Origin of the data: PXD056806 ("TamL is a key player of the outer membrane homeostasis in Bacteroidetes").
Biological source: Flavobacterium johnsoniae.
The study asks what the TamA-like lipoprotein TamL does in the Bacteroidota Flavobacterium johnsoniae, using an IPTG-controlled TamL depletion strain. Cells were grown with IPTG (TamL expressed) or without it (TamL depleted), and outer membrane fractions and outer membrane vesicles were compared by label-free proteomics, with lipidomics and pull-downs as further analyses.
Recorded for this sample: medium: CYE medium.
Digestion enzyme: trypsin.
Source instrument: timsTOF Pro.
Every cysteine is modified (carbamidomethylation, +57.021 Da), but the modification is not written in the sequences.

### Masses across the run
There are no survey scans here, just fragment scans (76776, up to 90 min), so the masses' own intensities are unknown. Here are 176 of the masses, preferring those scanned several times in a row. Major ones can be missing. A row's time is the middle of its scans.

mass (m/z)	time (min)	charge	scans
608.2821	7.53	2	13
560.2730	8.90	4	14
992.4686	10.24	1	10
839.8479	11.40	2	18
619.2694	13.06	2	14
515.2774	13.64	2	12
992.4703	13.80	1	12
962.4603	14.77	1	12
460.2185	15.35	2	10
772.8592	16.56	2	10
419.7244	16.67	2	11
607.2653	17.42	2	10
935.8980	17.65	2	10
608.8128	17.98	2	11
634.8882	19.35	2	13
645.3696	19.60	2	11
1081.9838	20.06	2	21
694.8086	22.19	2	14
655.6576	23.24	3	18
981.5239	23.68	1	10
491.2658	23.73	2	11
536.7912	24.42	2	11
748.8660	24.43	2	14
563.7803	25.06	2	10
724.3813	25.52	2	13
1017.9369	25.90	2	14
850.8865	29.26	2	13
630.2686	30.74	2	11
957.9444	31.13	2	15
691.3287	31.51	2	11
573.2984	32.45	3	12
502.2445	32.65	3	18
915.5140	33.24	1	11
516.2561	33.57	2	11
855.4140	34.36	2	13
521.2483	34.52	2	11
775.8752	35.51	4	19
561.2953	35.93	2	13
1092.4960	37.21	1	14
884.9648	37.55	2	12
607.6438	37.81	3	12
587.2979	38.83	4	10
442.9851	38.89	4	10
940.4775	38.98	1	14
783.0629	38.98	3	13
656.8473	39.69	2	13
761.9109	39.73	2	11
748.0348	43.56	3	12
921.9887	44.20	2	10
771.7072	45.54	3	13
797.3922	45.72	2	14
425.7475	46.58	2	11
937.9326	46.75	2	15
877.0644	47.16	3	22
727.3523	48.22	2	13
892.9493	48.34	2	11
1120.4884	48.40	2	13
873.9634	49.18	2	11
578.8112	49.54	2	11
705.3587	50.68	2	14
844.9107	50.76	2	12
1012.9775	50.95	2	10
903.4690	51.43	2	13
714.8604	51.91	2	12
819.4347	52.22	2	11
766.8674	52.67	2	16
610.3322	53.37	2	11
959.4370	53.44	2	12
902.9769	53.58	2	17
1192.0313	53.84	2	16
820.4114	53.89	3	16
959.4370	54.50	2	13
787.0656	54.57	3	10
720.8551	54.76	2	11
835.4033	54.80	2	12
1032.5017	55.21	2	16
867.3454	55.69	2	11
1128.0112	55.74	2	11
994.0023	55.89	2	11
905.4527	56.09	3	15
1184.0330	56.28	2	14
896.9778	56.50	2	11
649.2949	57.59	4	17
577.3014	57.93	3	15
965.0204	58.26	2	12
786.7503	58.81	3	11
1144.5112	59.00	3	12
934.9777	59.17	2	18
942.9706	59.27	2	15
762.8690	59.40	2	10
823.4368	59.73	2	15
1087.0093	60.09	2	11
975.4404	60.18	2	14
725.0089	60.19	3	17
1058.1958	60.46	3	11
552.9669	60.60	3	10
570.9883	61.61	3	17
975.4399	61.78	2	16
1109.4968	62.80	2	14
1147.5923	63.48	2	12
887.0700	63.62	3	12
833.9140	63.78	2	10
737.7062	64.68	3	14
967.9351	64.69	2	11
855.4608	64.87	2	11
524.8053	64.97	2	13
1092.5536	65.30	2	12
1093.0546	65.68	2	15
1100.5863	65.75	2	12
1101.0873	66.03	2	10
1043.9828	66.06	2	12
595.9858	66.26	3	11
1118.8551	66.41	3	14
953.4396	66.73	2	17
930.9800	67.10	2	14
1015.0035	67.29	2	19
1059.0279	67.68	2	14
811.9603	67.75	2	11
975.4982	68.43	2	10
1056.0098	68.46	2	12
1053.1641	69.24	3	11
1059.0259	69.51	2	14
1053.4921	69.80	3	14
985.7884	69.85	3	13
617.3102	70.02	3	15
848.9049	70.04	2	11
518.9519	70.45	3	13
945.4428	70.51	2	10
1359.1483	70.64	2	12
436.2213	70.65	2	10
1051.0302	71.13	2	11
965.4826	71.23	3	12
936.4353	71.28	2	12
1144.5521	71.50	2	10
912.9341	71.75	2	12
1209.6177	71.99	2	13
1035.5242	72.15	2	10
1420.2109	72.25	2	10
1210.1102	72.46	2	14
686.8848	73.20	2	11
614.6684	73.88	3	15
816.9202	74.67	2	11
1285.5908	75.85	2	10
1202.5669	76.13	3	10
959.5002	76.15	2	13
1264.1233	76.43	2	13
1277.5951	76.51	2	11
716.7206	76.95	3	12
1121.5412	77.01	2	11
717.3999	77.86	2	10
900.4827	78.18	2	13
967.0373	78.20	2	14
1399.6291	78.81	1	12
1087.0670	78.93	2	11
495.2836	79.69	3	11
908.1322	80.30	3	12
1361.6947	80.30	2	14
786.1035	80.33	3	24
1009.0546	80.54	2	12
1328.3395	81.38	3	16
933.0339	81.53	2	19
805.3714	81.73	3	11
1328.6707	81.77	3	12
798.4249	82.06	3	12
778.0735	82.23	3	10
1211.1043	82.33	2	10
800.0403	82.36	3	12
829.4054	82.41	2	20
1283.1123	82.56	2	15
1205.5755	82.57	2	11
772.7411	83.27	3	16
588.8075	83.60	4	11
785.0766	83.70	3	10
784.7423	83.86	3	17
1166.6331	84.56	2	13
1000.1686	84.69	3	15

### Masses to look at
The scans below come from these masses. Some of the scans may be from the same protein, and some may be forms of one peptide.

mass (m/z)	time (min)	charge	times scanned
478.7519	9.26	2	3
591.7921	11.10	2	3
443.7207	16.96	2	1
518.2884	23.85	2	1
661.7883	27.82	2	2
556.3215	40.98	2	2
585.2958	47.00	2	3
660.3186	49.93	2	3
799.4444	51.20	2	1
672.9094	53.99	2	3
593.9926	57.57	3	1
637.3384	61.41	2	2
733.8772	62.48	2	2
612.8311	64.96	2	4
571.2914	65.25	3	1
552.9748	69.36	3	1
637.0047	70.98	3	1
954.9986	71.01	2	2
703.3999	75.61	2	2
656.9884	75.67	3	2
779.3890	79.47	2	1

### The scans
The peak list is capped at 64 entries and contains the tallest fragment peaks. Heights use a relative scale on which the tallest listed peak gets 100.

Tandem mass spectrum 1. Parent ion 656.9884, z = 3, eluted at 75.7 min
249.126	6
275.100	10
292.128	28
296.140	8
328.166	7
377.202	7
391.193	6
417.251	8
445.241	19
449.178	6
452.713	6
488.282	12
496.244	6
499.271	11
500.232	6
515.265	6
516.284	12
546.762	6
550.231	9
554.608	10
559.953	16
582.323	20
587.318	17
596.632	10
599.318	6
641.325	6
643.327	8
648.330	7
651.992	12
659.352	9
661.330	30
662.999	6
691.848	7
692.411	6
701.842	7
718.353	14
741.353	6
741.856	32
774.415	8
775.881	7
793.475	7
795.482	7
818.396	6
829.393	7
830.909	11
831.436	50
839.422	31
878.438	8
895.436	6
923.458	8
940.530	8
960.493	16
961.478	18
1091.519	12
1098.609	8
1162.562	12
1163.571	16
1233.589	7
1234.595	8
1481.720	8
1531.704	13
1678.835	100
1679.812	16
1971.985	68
Best candidate: YQPVTFAAMEGIFHTEK
Est. probability: 99%
Source protein: Cytochrome bd-I ubiquinol oxidase subunit 1 apoprotein (SAMN05444388_102450, A0A1M5JAS4)
What each peak is:
| m/z | ion |
|---|---|
| 377.202 | y3 |
| 661.330 | y5 |
| 774.415 | y6 |
| 831.436 | y7 |
| 960.493 | y8 |
| 1091.519 | y9 |
| 1162.562 | y10 |
| 1233.589 | y11 |
| 1481.720 | y13 |
| 741.353 | y13 2+ |
| 839.422 | y15 2+ |
| 292.128 | b2 |
| 878.438 | b8 |
| 496.244 | y4-H2O |
| 249.126 | y4-NH3 2+ |
| 643.327 | y5-H2O |
| 830.909 | y15-NH3 2+ |
| 275.100 | b2-NH3 |
| 718.353 | b6-H2O |
| 445.241 | int(PVTF) |
| 516.284 | int(PVTFA) |
| 587.318 | int(PVTFAA) |
| 1163.571 | y10 M+1 |
| 1234.595 | y11 M+1 |

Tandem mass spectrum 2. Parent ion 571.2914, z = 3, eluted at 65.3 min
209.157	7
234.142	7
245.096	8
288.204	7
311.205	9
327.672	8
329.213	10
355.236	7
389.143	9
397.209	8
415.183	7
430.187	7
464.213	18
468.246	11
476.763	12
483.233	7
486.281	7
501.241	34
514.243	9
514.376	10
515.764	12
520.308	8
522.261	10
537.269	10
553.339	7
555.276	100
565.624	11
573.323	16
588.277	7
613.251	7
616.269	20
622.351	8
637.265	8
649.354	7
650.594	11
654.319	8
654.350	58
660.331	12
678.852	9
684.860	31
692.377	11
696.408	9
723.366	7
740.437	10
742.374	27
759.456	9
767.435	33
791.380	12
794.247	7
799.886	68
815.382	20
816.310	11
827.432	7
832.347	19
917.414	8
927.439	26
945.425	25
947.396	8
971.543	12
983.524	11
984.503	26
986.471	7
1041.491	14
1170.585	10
Best candidate: IDDAKWSEIVSAYSK
Est. probability: 99%
Source protein: Lipoprotein (SAMN05444388_101765, A0A1M5H9Y4)
What each peak is:
| m/z | ion |
|---|---|
| 234.142 | y2 |
| 397.209 | y3 |
| 468.246 | y4 |
| 555.276 | y5 |
| 654.350 | y6 |
| 327.672 | y6 2+ |
| 767.435 | y7 |
| 983.524 | y9 |
| 649.354 | y11 2+ |
| 684.860 | y12 2+ |
| 742.374 | y13 2+ |
| 799.886 | y14 2+ |
| 415.183 | b4 |
| 945.425 | b8 |
| 537.269 | y5-H2O |
| 791.380 | y14-NH3 2+ |
| 464.213 | b8-H2O 2+ |
| 1041.491 | b9-NH3 |
| 565.624 | precursor-NH3 3+ |

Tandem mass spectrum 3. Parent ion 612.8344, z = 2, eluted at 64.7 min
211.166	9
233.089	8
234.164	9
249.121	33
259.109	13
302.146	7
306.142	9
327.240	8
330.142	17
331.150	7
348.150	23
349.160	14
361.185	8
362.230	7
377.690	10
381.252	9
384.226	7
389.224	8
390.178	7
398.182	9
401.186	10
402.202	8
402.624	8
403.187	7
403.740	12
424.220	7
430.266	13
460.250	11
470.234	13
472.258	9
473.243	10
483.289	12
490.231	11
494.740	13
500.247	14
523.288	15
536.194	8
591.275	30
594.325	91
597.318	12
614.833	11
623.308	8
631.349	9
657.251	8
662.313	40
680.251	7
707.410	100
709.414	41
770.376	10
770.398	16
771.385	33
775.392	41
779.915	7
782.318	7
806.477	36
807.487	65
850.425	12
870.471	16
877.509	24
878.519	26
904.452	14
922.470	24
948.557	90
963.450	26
Best candidate: EFAAVLAVNYK
Est. probability: 99%
Source protein: Electron transport protein SCO1/SenC (Fjoh_2416, A5FH72)
What each peak is:
| m/z | ion |
|---|---|
| 424.220 | y3 |
| 523.288 | y4 |
| 594.325 | y5 |
| 707.410 | y6 |
| 806.477 | y7 |
| 403.740 | y7 2+ |
| 877.509 | y8 |
| 948.557 | y9 |
| 348.150 | b3 |
| 631.349 | b6 |
| 259.109 | b2-H2O |
| 330.142 | b3-H2O |
| 401.186 | b4-H2O |
| 500.247 | b5-H2O |
| 249.121 | a2 |
| 878.519 | y8 M+1 |

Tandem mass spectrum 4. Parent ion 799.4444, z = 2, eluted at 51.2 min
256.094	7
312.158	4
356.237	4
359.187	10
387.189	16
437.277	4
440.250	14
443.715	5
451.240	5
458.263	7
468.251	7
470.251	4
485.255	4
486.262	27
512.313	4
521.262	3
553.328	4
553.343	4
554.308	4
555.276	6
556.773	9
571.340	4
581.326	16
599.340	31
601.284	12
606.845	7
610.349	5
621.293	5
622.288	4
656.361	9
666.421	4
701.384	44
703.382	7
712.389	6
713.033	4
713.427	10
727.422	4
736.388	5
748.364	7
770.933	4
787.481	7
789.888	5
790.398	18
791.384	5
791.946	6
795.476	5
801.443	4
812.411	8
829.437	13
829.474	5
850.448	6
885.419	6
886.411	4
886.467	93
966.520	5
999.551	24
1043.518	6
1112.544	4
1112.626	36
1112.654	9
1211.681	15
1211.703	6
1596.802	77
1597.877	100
Best candidate: GSEIVLIGQPDVKDK
Est. probability: 99%
Source protein: Cytochrome bd-I ubiquinol oxidase subunit 1 apoprotein (SAMN05444388_102450, A0A1M5JAS4)
What each peak is:
| m/z | ion |
|---|---|
| 701.384 | y6 |
| 829.437 | y7 |
| 886.467 | y8 |
| 999.551 | y9 |
| 1112.626 | y10 |
| 1211.703 | y11 |
| 727.422 | y13 2+ |
| 770.933 | y14 2+ |
| 387.189 | b4 |
| 486.262 | b5 |
| 599.340 | b6 |
| 812.411 | y7-NH3 |
| 256.094 | b3-H2O |
| 468.251 | b5-H2O |
| 581.326 | b6-H2O |
| 458.263 | a5 |
| 1597.877 | precursor |
| 312.158 | int(PDV) |
| 440.250 | int(PDVK) |
| 555.276 | int(PDVKD) |

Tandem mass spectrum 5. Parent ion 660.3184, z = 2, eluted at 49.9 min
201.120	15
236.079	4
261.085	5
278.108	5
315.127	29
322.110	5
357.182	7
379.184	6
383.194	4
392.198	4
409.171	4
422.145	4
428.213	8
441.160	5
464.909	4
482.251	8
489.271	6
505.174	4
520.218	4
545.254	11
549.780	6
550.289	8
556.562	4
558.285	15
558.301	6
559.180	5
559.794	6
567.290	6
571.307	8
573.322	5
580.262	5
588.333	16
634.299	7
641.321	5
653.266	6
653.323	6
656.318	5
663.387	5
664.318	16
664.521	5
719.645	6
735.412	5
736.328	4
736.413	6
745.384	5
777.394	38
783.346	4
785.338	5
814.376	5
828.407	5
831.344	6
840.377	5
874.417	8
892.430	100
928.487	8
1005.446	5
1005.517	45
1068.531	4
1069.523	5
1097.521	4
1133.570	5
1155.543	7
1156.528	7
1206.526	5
Best candidate: DAQLDIDSDLSK
Est. probability: 90%
Source protein: Polyphosphate kinase (ppk, A0A1M5IBI1)
What each peak is:
| m/z | ion |
|---|---|
| 664.318 | y6 |
| 777.394 | y7 |
| 892.430 | y8 |
| 1005.517 | y9 |
| 1133.570 | y10 |
| 567.290 | y10 2+ |
| 315.127 | b3 |
| 428.213 | b4 |
| 656.318 | b6 |
| 874.417 | y8-H2O |
| 558.285 | y10-H2O 2+ |
| 840.377 | b8-H2O |

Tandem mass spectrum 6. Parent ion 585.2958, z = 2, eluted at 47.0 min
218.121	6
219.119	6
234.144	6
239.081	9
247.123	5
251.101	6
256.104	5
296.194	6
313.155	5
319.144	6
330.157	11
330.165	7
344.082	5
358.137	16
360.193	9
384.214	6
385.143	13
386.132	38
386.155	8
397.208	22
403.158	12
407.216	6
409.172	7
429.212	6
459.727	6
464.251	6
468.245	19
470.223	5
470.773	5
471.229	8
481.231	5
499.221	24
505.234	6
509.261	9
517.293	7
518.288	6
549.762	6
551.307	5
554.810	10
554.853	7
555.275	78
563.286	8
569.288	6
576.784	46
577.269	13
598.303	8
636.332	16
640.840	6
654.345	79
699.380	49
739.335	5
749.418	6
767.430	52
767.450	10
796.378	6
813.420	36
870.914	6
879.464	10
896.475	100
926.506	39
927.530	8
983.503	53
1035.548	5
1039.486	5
Relative to scan 2, this peptide measures about 542.28 Da lighter. Shared peaks include scan 2's y2, y3, y4, y5, y6, y7 and y9. Moved by the same mass: scan 2's b8 to 403.158 (b3 here).
Best candidate: WSEIVSAYSK
Est. probability: 99%
Source protein: Lipoprotein (SAMN05444388_101765, A0A1M5H9Y4)
What each peak is:
| m/z | ion |
|---|---|
| 234.144 | y2 |
| 397.208 | y3 |
| 468.245 | y4 |
| 555.275 | y5 |
| 654.345 | y6 |
| 767.430 | y7 |
| 384.214 | y7 2+ |
| 896.475 | y8 |
| 983.503 | y9 |
| 403.158 | b3 |
| 636.332 | y6-H2O |
| 749.418 | y7-H2O |
| 256.104 | b2-H2O |
| 576.784 | precursor-NH3 2+ |
| 251.101 | int(YS) |
| 330.165 | int(SEI) |
| 409.172 | int(SAYS) |

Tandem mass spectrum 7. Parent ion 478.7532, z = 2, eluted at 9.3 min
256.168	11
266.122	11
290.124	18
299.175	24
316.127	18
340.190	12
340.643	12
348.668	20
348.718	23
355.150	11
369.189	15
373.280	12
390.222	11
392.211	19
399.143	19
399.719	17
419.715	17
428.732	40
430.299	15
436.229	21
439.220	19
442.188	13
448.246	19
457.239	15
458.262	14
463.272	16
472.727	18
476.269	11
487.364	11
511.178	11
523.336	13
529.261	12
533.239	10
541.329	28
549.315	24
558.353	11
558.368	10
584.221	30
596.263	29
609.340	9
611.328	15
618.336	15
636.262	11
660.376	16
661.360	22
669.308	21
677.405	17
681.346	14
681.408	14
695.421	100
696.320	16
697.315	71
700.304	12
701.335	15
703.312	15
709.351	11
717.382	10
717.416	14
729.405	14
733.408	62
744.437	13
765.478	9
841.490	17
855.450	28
Best candidate: TCHQGILK
Est. probability: 99%
Source protein: Polyphosphate kinase (ppk, A0A1M5IBI1)
What each peak is:
| m/z | ion |
|---|---|
| 373.280 | y3 |
| 430.299 | y4 |
| 558.368 | y5 |
| 695.421 | y6 |
| 855.450 | y7 |
| 399.143 | b3 |
| 584.221 | b5 |
| 697.315 | b6 |
| 541.329 | y5-NH3 |
| 419.715 | y7-NH3 2+ |
| 340.643 | b6-NH3 2+ |
| 669.308 | a6 |
| 436.229 | int(HQGI) |

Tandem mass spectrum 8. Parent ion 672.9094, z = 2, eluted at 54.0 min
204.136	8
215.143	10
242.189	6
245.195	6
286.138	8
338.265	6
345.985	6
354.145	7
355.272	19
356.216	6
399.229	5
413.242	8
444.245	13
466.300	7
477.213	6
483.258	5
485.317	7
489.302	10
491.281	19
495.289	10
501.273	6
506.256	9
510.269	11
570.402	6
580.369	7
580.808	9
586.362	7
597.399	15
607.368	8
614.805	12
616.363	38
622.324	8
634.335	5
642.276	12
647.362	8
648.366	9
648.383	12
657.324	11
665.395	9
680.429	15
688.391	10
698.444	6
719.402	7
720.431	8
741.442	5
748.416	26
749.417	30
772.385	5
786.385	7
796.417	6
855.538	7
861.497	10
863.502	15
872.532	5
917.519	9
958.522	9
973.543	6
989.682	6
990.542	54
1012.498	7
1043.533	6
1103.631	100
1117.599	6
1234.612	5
Best candidate: IKIEITGVSTVGK
Est. probability: 99%
Source protein: Lipid/polyisoprenoid-binding YceI-like domain-containing protein (SAMN05444388_101125, A0A1M5FVG6)
What each peak is:
| m/z | ion |
|---|---|
| 204.136 | y2 |
| 491.281 | y5 |
| 647.362 | y7 |
| 748.416 | y8 |
| 861.497 | y9 |
| 990.542 | y10 |
| 1103.631 | y11 |
| 616.363 | y12 2+ |
| 242.189 | b2 |
| 355.272 | b3 |
| 597.399 | b5 |
| 698.444 | b6 |
| 607.368 | y12-H2O 2+ |
| 466.300 | b4-H2O |
| 580.369 | b5-NH3 |
| 680.429 | b6-H2O |
| 356.216 | int(IEI) |

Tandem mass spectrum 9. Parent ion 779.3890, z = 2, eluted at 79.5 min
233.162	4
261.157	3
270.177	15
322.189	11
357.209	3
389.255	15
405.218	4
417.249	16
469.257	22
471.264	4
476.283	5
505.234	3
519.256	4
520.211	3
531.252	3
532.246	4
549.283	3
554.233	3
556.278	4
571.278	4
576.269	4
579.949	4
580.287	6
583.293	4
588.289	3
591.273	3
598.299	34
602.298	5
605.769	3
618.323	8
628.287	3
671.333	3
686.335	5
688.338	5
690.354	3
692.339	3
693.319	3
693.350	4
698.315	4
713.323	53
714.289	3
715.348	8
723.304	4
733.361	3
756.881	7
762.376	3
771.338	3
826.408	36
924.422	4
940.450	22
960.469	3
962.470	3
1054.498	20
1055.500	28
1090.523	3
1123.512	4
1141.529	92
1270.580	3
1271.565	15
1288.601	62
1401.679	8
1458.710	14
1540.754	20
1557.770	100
Best candidate: VGIFSNNLDEFFR
Est. probability: 99%
Source protein: Polyphosphate kinase (ppk, A0A1M5IBI1)
What each peak is:
| m/z | ion |
|---|---|
| 322.189 | y2 |
| 469.257 | y3 |
| 598.299 | y4 |
| 713.323 | y5 |
| 826.408 | y6 |
| 940.450 | y7 |
| 1054.498 | y8 |
| 1141.529 | y9 |
| 571.278 | y9 2+ |
| 1288.601 | y10 |
| 1401.679 | y11 |
| 1458.710 | y12 |
| 270.177 | b3 |
| 417.249 | b4 |
| 618.323 | b6 |
| 960.469 | b9 |
| 580.287 | y4-H2O |
| 1123.512 | y9-H2O |
| 1270.580 | y10-H2O |
| 1271.565 | y10-NH3 |
| 692.339 | y11-H2O 2+ |
| 715.348 | b7-NH3 |
| 389.255 | a4 |
| 1557.770 | precursor |

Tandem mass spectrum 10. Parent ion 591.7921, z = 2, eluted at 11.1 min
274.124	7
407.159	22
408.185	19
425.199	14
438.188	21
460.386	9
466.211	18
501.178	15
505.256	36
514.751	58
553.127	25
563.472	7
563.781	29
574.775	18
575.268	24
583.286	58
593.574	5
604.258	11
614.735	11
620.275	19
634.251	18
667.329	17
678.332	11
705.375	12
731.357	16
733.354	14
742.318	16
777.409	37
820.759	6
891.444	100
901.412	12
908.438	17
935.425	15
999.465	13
Best candidate: GPHNVDLSSEK
Est. probability: 99%
Source protein: Cytochrome bd-I ubiquinol oxidase subunit 1 apoprotein (SAMN05444388_102450, A0A1M5JAS4)
What each peak is:
| m/z | ion |
|---|---|
| 678.332 | y6 |
| 777.409 | y7 |
| 891.444 | y8 |
| 514.751 | y9 2+ |
| 505.256 | b5 |
| 620.275 | b6 |
| 733.354 | b7 |
| 583.286 | precursor-NH3 2+ |

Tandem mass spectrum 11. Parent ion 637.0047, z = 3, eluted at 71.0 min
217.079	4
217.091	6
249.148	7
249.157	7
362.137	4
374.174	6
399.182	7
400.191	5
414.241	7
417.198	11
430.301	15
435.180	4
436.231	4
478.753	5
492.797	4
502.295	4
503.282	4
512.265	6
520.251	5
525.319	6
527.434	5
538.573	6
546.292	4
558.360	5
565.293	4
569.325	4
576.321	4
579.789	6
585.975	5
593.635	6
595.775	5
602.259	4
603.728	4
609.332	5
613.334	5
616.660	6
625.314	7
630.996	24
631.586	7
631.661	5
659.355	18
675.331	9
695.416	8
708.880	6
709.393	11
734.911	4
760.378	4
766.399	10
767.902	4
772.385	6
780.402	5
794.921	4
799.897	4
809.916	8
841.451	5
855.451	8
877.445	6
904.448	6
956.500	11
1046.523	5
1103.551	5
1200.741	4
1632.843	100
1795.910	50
Compared with scan 7, this peptide measures about 952.50 Da heavier. The peaks in common include that scan's y4, y5, y6 and y7.
Best candidate: IYTDVTLFTCHQGILK
Est. probability: 99%
Source protein: Polyphosphate kinase (ppk, A0A1M5IBI1)
What each peak is:
| m/z | ion |
|---|---|
| 430.301 | y4 |
| 558.360 | y5 |
| 695.416 | y6 |
| 855.451 | y7 |
| 956.500 | y8 |
| 478.753 | y8 2+ |
| 1103.551 | y9 |
| 659.355 | y11 2+ |
| 708.880 | y12 2+ |
| 766.399 | y13 2+ |
| 1632.843 | y14 |
| 1795.910 | y15 |
| 675.331 | b6-H2O |
| 249.157 | a2 |
| 630.996 | precursor-H2O 3+ |
| 417.198 | int(TDVT) |
| 436.231 | int(HQGI) |

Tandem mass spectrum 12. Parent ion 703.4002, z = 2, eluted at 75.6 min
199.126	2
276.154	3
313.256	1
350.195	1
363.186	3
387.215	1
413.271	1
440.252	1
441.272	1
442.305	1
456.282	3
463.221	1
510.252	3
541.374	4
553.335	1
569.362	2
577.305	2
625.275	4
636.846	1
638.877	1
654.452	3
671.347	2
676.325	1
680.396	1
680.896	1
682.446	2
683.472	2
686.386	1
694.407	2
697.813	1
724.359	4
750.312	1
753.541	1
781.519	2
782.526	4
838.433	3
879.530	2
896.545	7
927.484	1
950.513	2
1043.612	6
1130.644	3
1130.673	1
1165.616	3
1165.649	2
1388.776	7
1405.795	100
Best candidate: KLVDLLVDFSKE
Est. probability: 99%
Source protein: Lipoprotein (SAMN05444388_101765, A0A1M5H9Y4)
What each peak is:
| m/z | ion |
|---|---|
| 276.154 | y2 |
| 363.186 | y3 |
| 510.252 | y4 |
| 625.275 | y5 |
| 724.359 | y6 |
| 950.513 | y8 |
| 456.282 | b4 |
| 569.362 | b5 |
| 682.446 | b6 |
| 781.519 | b7 |
| 896.545 | b8 |
| 1043.612 | b9 |
| 1130.644 | b10 |
| 879.530 | b8-NH3 |
| 313.256 | a3 |
| 654.452 | a6 |
| 1405.795 | precursor |
| 441.272 | int(LVDL) |

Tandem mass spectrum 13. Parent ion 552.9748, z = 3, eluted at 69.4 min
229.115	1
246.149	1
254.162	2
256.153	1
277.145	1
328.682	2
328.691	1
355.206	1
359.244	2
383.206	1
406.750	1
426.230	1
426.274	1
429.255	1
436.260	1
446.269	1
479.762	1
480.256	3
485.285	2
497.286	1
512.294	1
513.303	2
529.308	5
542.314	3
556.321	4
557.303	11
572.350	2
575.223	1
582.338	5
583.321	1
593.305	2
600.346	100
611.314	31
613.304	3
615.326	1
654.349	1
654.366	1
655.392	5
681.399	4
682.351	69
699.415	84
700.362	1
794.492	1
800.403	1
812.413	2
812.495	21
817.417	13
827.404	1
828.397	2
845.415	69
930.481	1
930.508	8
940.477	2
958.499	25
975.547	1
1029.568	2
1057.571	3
Best candidate: no confident match

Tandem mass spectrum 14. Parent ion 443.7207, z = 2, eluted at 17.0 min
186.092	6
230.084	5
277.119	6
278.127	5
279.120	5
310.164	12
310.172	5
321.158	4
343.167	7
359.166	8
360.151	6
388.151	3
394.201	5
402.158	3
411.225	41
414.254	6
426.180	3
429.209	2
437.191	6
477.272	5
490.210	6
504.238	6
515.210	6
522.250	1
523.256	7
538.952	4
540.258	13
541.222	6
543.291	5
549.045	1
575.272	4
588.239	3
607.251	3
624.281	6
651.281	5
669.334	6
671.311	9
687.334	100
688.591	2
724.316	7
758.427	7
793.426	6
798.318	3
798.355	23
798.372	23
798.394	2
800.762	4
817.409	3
Best candidate: AQFETYK
Est. probability: 98%
Source protein: Polyphosphate kinase (ppk, A0A1M5IBI1)
What each peak is:
| m/z | ion |
|---|---|
| 310.172 | y2 |
| 411.225 | y3 |
| 540.258 | y4 |
| 687.334 | y5 |
| 394.201 | y3-NH3 |
| 522.250 | y4-H2O |
| 669.334 | y5-H2O |
| 798.372 | y6-NH3 |
| 277.119 | int(FE) |

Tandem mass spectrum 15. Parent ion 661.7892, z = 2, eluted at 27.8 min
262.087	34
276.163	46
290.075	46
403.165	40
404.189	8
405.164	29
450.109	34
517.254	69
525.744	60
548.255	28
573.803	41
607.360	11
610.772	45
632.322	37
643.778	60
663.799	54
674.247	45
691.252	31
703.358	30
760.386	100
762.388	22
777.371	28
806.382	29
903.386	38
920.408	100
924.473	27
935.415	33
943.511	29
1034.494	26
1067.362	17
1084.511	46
Best candidate: CELCGAEENLK
Est. probability: 99%
Source protein: Phosphonoacetate hydrolase (SAMN05444388_10425, A0A1M5M421)
What each peak is:
| m/z | ion |
|---|---|
| 632.322 | y5 |
| 703.358 | y6 |
| 760.386 | y7 |
| 920.408 | y8 |
| 517.254 | y9 2+ |
| 290.075 | b2 |
| 403.165 | b3 |
| 691.252 | b6 |
| 903.386 | y8-NH3 |
| 262.087 | a2 |

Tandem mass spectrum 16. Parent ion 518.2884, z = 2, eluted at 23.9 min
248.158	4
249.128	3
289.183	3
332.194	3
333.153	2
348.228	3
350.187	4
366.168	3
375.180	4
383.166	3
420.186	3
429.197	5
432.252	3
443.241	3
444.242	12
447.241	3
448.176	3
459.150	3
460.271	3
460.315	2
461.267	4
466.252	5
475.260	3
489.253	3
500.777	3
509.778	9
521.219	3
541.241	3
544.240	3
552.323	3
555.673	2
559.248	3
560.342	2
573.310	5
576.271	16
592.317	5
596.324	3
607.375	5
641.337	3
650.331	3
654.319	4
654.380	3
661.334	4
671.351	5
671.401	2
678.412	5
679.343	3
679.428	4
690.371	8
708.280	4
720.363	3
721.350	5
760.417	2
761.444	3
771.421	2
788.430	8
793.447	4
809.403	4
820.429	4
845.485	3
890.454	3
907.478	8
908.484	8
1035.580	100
Best candidate: unidentified

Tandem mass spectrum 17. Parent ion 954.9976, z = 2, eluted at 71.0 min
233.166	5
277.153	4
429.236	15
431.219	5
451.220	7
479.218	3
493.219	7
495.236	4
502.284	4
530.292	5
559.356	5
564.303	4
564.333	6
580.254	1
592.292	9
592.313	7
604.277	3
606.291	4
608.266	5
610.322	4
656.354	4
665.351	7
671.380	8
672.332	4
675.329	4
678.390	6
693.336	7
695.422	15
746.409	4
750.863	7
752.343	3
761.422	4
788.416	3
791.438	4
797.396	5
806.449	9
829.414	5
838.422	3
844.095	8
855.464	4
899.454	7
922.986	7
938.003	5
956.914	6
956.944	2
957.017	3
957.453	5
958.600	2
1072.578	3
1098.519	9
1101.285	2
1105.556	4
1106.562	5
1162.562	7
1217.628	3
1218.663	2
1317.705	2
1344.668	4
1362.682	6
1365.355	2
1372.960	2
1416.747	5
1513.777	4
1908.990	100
Best candidate: IYTDVTLFTCHQGILK
Est. probability: 90%
Source protein: Polyphosphate kinase (ppk, A0A1M5IBI1)
What each peak is:
| m/z | ion |
|---|---|
| 695.422 | y6 |
| 855.464 | y7 |
| 1317.705 | y11 |
| 1416.747 | y12 |
| 277.153 | b2 |
| 493.219 | b4 |
| 592.292 | b5 |
| 693.336 | b6 |
| 678.390 | y6-NH3 |
| 838.422 | y7-NH3 |
| 1513.777 | y13-H2O |
| 675.329 | b6-H2O |
| 788.416 | b7-H2O |
| 564.303 | a5 |
| 665.351 | a6 |

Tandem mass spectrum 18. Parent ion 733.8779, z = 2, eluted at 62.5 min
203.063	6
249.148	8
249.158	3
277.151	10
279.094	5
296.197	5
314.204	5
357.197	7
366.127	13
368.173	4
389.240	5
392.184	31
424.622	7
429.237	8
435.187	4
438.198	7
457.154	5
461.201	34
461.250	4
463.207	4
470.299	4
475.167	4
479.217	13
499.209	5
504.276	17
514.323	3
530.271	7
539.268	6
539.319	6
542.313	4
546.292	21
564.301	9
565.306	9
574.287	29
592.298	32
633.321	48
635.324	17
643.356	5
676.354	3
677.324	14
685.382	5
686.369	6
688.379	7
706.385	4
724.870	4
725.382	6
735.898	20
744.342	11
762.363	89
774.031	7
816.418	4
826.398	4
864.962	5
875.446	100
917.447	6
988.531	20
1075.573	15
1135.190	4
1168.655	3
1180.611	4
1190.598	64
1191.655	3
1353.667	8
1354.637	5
Best candidate: IYDSLIEEDTLR
Est. probability: 99%
Source protein: Polyphosphate kinase (ppk, A0A1M5IBI1)
What each peak is:
| m/z | ion |
|---|---|
| 504.276 | y4 |
| 633.321 | y5 |
| 762.363 | y6 |
| 875.446 | y7 |
| 988.531 | y8 |
| 1075.573 | y9 |
| 1190.598 | y10 |
| 1353.667 | y11 |
| 677.324 | y11 2+ |
| 277.151 | b2 |
| 392.184 | b3 |
| 479.217 | b4 |
| 592.298 | b5 |
| 744.342 | y6-H2O |
| 461.201 | b4-H2O |
| 574.287 | b5-H2O |
| 816.418 | b7-H2O |
| 249.158 | a2 |
| 564.301 | a5 |
| 724.870 | precursor-H2O 2+ |
| 366.127 | int(YDS) |
| 429.237 | int(DSLI) |
| 475.167 | int(EEDT) |

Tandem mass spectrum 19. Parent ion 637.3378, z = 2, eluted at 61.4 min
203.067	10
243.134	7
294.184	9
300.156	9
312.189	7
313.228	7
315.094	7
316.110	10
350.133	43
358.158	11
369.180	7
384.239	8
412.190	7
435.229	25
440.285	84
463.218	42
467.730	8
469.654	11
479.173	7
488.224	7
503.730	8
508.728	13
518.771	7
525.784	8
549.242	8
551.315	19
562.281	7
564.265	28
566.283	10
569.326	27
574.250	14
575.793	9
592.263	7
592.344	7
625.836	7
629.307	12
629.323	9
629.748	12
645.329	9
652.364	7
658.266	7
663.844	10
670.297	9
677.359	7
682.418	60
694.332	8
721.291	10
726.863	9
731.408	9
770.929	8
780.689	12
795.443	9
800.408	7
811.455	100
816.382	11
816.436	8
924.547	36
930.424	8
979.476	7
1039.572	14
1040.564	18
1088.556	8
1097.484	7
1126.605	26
Best candidate: FSDIELEPPVK
Est. probability: 99%
Source protein: Lipid/polyisoprenoid-binding YceI-like domain-containing protein (SAMN05444388_101125, A0A1M5FVG6)
What each peak is:
| m/z | ion |
|---|---|
| 440.285 | y4 |
| 569.326 | y5 |
| 682.418 | y6 |
| 811.455 | y7 |
| 924.547 | y8 |
| 1039.572 | y9 |
| 1126.605 | y10 |
| 350.133 | b3 |
| 463.218 | b4 |
| 592.263 | b5 |
| 551.315 | y5-H2O |
| 574.250 | b5-H2O |
| 816.382 | b7-H2O |
| 564.265 | a5 |
| 203.067 | int(SD) |
| 243.134 | int(IE) |
| 294.184 | int(PPV) |

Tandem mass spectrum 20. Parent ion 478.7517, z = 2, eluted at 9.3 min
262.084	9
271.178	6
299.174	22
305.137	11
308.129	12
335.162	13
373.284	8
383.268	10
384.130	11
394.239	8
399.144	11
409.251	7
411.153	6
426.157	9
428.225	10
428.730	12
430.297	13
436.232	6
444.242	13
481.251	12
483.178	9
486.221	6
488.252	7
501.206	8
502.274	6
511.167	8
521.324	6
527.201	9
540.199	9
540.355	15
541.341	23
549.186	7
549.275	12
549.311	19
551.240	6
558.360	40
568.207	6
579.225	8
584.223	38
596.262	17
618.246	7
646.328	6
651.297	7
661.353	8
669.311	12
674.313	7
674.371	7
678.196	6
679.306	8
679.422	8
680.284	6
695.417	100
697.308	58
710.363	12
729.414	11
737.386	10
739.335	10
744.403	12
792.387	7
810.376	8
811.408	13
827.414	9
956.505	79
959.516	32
The same precursor as scan 7 and at about the same time. Recurring here: scan 7's b3, b5, b6, y3, y4, y5 and y6.
Best candidate: TCHQGILK
Est. probability: 99%
Source protein: Polyphosphate kinase (ppk, A0A1M5IBI1)
What each peak is:
| m/z | ion |
|---|---|
| 373.284 | y3 |
| 430.297 | y4 |
| 558.360 | y5 |
| 695.417 | y6 |
| 428.225 | y7 2+ |
| 262.084 | b2 |
| 399.144 | b3 |
| 527.201 | b4 |
| 584.223 | b5 |
| 697.308 | b6 |
| 680.284 | b6-NH3 |
| 792.387 | b7-H2O |
| 669.311 | a6 |
| 426.157 | int(CHQ) |
| 436.232 | int(HQGI) |
| 483.178 | int(CHQG) |

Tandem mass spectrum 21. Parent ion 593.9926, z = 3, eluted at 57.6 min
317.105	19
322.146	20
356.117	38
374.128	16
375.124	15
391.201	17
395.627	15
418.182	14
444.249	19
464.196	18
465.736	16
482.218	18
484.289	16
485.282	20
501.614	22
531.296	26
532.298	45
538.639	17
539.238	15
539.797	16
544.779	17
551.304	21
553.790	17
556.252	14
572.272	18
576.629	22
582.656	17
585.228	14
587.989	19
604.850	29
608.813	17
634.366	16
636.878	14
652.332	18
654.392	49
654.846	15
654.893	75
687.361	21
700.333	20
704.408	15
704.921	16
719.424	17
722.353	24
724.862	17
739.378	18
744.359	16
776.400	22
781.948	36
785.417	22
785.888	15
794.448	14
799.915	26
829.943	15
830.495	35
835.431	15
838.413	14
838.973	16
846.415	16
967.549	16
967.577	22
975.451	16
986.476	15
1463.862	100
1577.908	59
Best candidate: DSNGVVLQHGDSVVLIK
Est. probability: 90%
Source protein: Phosphonoacetate hydrolase (SAMN05444388_10425, A0A1M5M421)
What each peak is:
| m/z | ion |
|---|---|
| 830.495 | y8 |
| 967.549 | y9 |
| 484.289 | y9 2+ |
| 604.850 | y11 2+ |
| 654.392 | y12 2+ |
| 1463.862 | y14 |
| 1577.908 | y15 |
| 317.105 | b3 |
| 374.128 | b4 |
| 572.272 | b6 |
| 539.797 | y10-NH3 2+ |
| 356.117 | b4-H2O |
| 587.989 | precursor-H2O 3+ |
| 654.893 | y12 2+ M+1 |

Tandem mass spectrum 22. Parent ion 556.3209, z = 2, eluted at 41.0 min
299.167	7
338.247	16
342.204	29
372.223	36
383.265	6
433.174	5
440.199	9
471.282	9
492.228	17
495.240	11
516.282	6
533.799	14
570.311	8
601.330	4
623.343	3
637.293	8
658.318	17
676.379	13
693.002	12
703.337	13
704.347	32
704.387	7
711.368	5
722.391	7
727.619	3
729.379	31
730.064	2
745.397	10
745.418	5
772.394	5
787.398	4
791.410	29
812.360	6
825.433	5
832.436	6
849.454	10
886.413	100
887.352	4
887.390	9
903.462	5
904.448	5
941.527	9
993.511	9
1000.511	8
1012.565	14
Best candidate: VAVLEEVPQK
Est. probability: 90%
Source protein: Polyphosphate kinase (ppk, A0A1M5IBI1)
What each peak is:
| m/z | ion |
|---|---|
| 372.223 | y3 |
| 729.379 | y6 |
| 941.527 | y8 |
| 1012.565 | y9 |
| 383.265 | b4 |
| 711.368 | y6-H2O |
| 825.433 | y7-NH3 |
| 623.343 | b6-H2O |

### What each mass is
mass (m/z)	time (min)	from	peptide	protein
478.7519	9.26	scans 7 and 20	TCHQGILK	ppk
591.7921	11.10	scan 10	GPHNVDLSSEK	Cytochrome bd-I ubiquinol oxidase subunit 1 apoprotein (A0A1M5JAS4)
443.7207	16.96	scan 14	AQFETYK	ppk
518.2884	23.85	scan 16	unassigned	-
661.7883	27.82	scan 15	CELCGAEENLK	Phosphonoacetate hydrolase (A0A1M5M421)
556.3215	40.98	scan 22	VAVLEEVPQK	ppk
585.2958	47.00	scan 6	WSEIVSAYSK	Lipoprotein (A0A1M5H9Y4)
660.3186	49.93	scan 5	DAQLDIDSDLSK	ppk
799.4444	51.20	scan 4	GSEIVLIGQPDVKDK	Cytochrome bd-I ubiquinol oxidase subunit 1 apoprotein (A0A1M5JAS4)
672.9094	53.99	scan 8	IKIEITGVSTVGK	Lipid/polyisoprenoid-binding YceI-like domain-containing protein (A0A1M5FVG6)
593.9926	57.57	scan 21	DSNGVVLQHGDSVVLIK	Phosphonoacetate hydrolase (A0A1M5M421)
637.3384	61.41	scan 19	FSDIELEPPVK	Lipid/polyisoprenoid-binding YceI-like domain-containing protein (A0A1M5FVG6)
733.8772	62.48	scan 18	IYDSLIEEDTLR	ppk
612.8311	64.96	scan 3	EFAAVLAVNYK	Electron transport protein SCO1/SenC (A5FH72)
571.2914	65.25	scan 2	IDDAKWSEIVSAYSK	Lipoprotein (A0A1M5H9Y4)
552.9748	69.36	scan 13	unassigned	-
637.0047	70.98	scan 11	IYTDVTLFTCHQGILK	ppk
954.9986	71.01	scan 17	IYTDVTLFTCHQGILK	ppk
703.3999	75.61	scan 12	KLVDLLVDFSKE	Lipoprotein (A0A1M5H9Y4)
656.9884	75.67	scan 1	YQPVTFAAMEGIFHTEK	Cytochrome bd-I ubiquinol oxidase subunit 1 apoprotein (A0A1M5JAS4)
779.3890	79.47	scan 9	VGIFSNNLDEFFR	ppk

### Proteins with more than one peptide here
- Scans 1, 4 and 10: 3 peptides of Cytochrome bd-I ubiquinol oxidase subunit 1 apoprotein (SAMN05444388_102450, A0A1M5JAS4). These scans cover residues 261-277, 279-293 and 450-460 of its 461 residues.
- Scans 2, 6 and 12: 3 peptides of Lipoprotein (SAMN05444388_101765, A0A1M5H9Y4). These scans cover residues 65-79 and 130-141 of its 141 residues.
- Scans 5, 7, 9, 11, 14, 17, 18, 20 and 22: 7 peptides of Polyphosphate kinase (ppk, A0A1M5IBI1). These scans cover residues 38-50, 228-239, 261-272, 463-478, 669-675 and 681-690 of its 692 residues.
- Scans 8 and 19: 2 peptides of Lipid/polyisoprenoid-binding YceI-like domain-containing protein (SAMN05444388_101125, A0A1M5FVG6). These scans cover residues 37-49 and 153-163 of its 183 residues.
- Scans 15 and 21: 2 peptides of Phosphonoacetate hydrolase (SAMN05444388_10425, A0A1M5M421). These scans cover residues 15-25 and 127-143 of its 192 residues.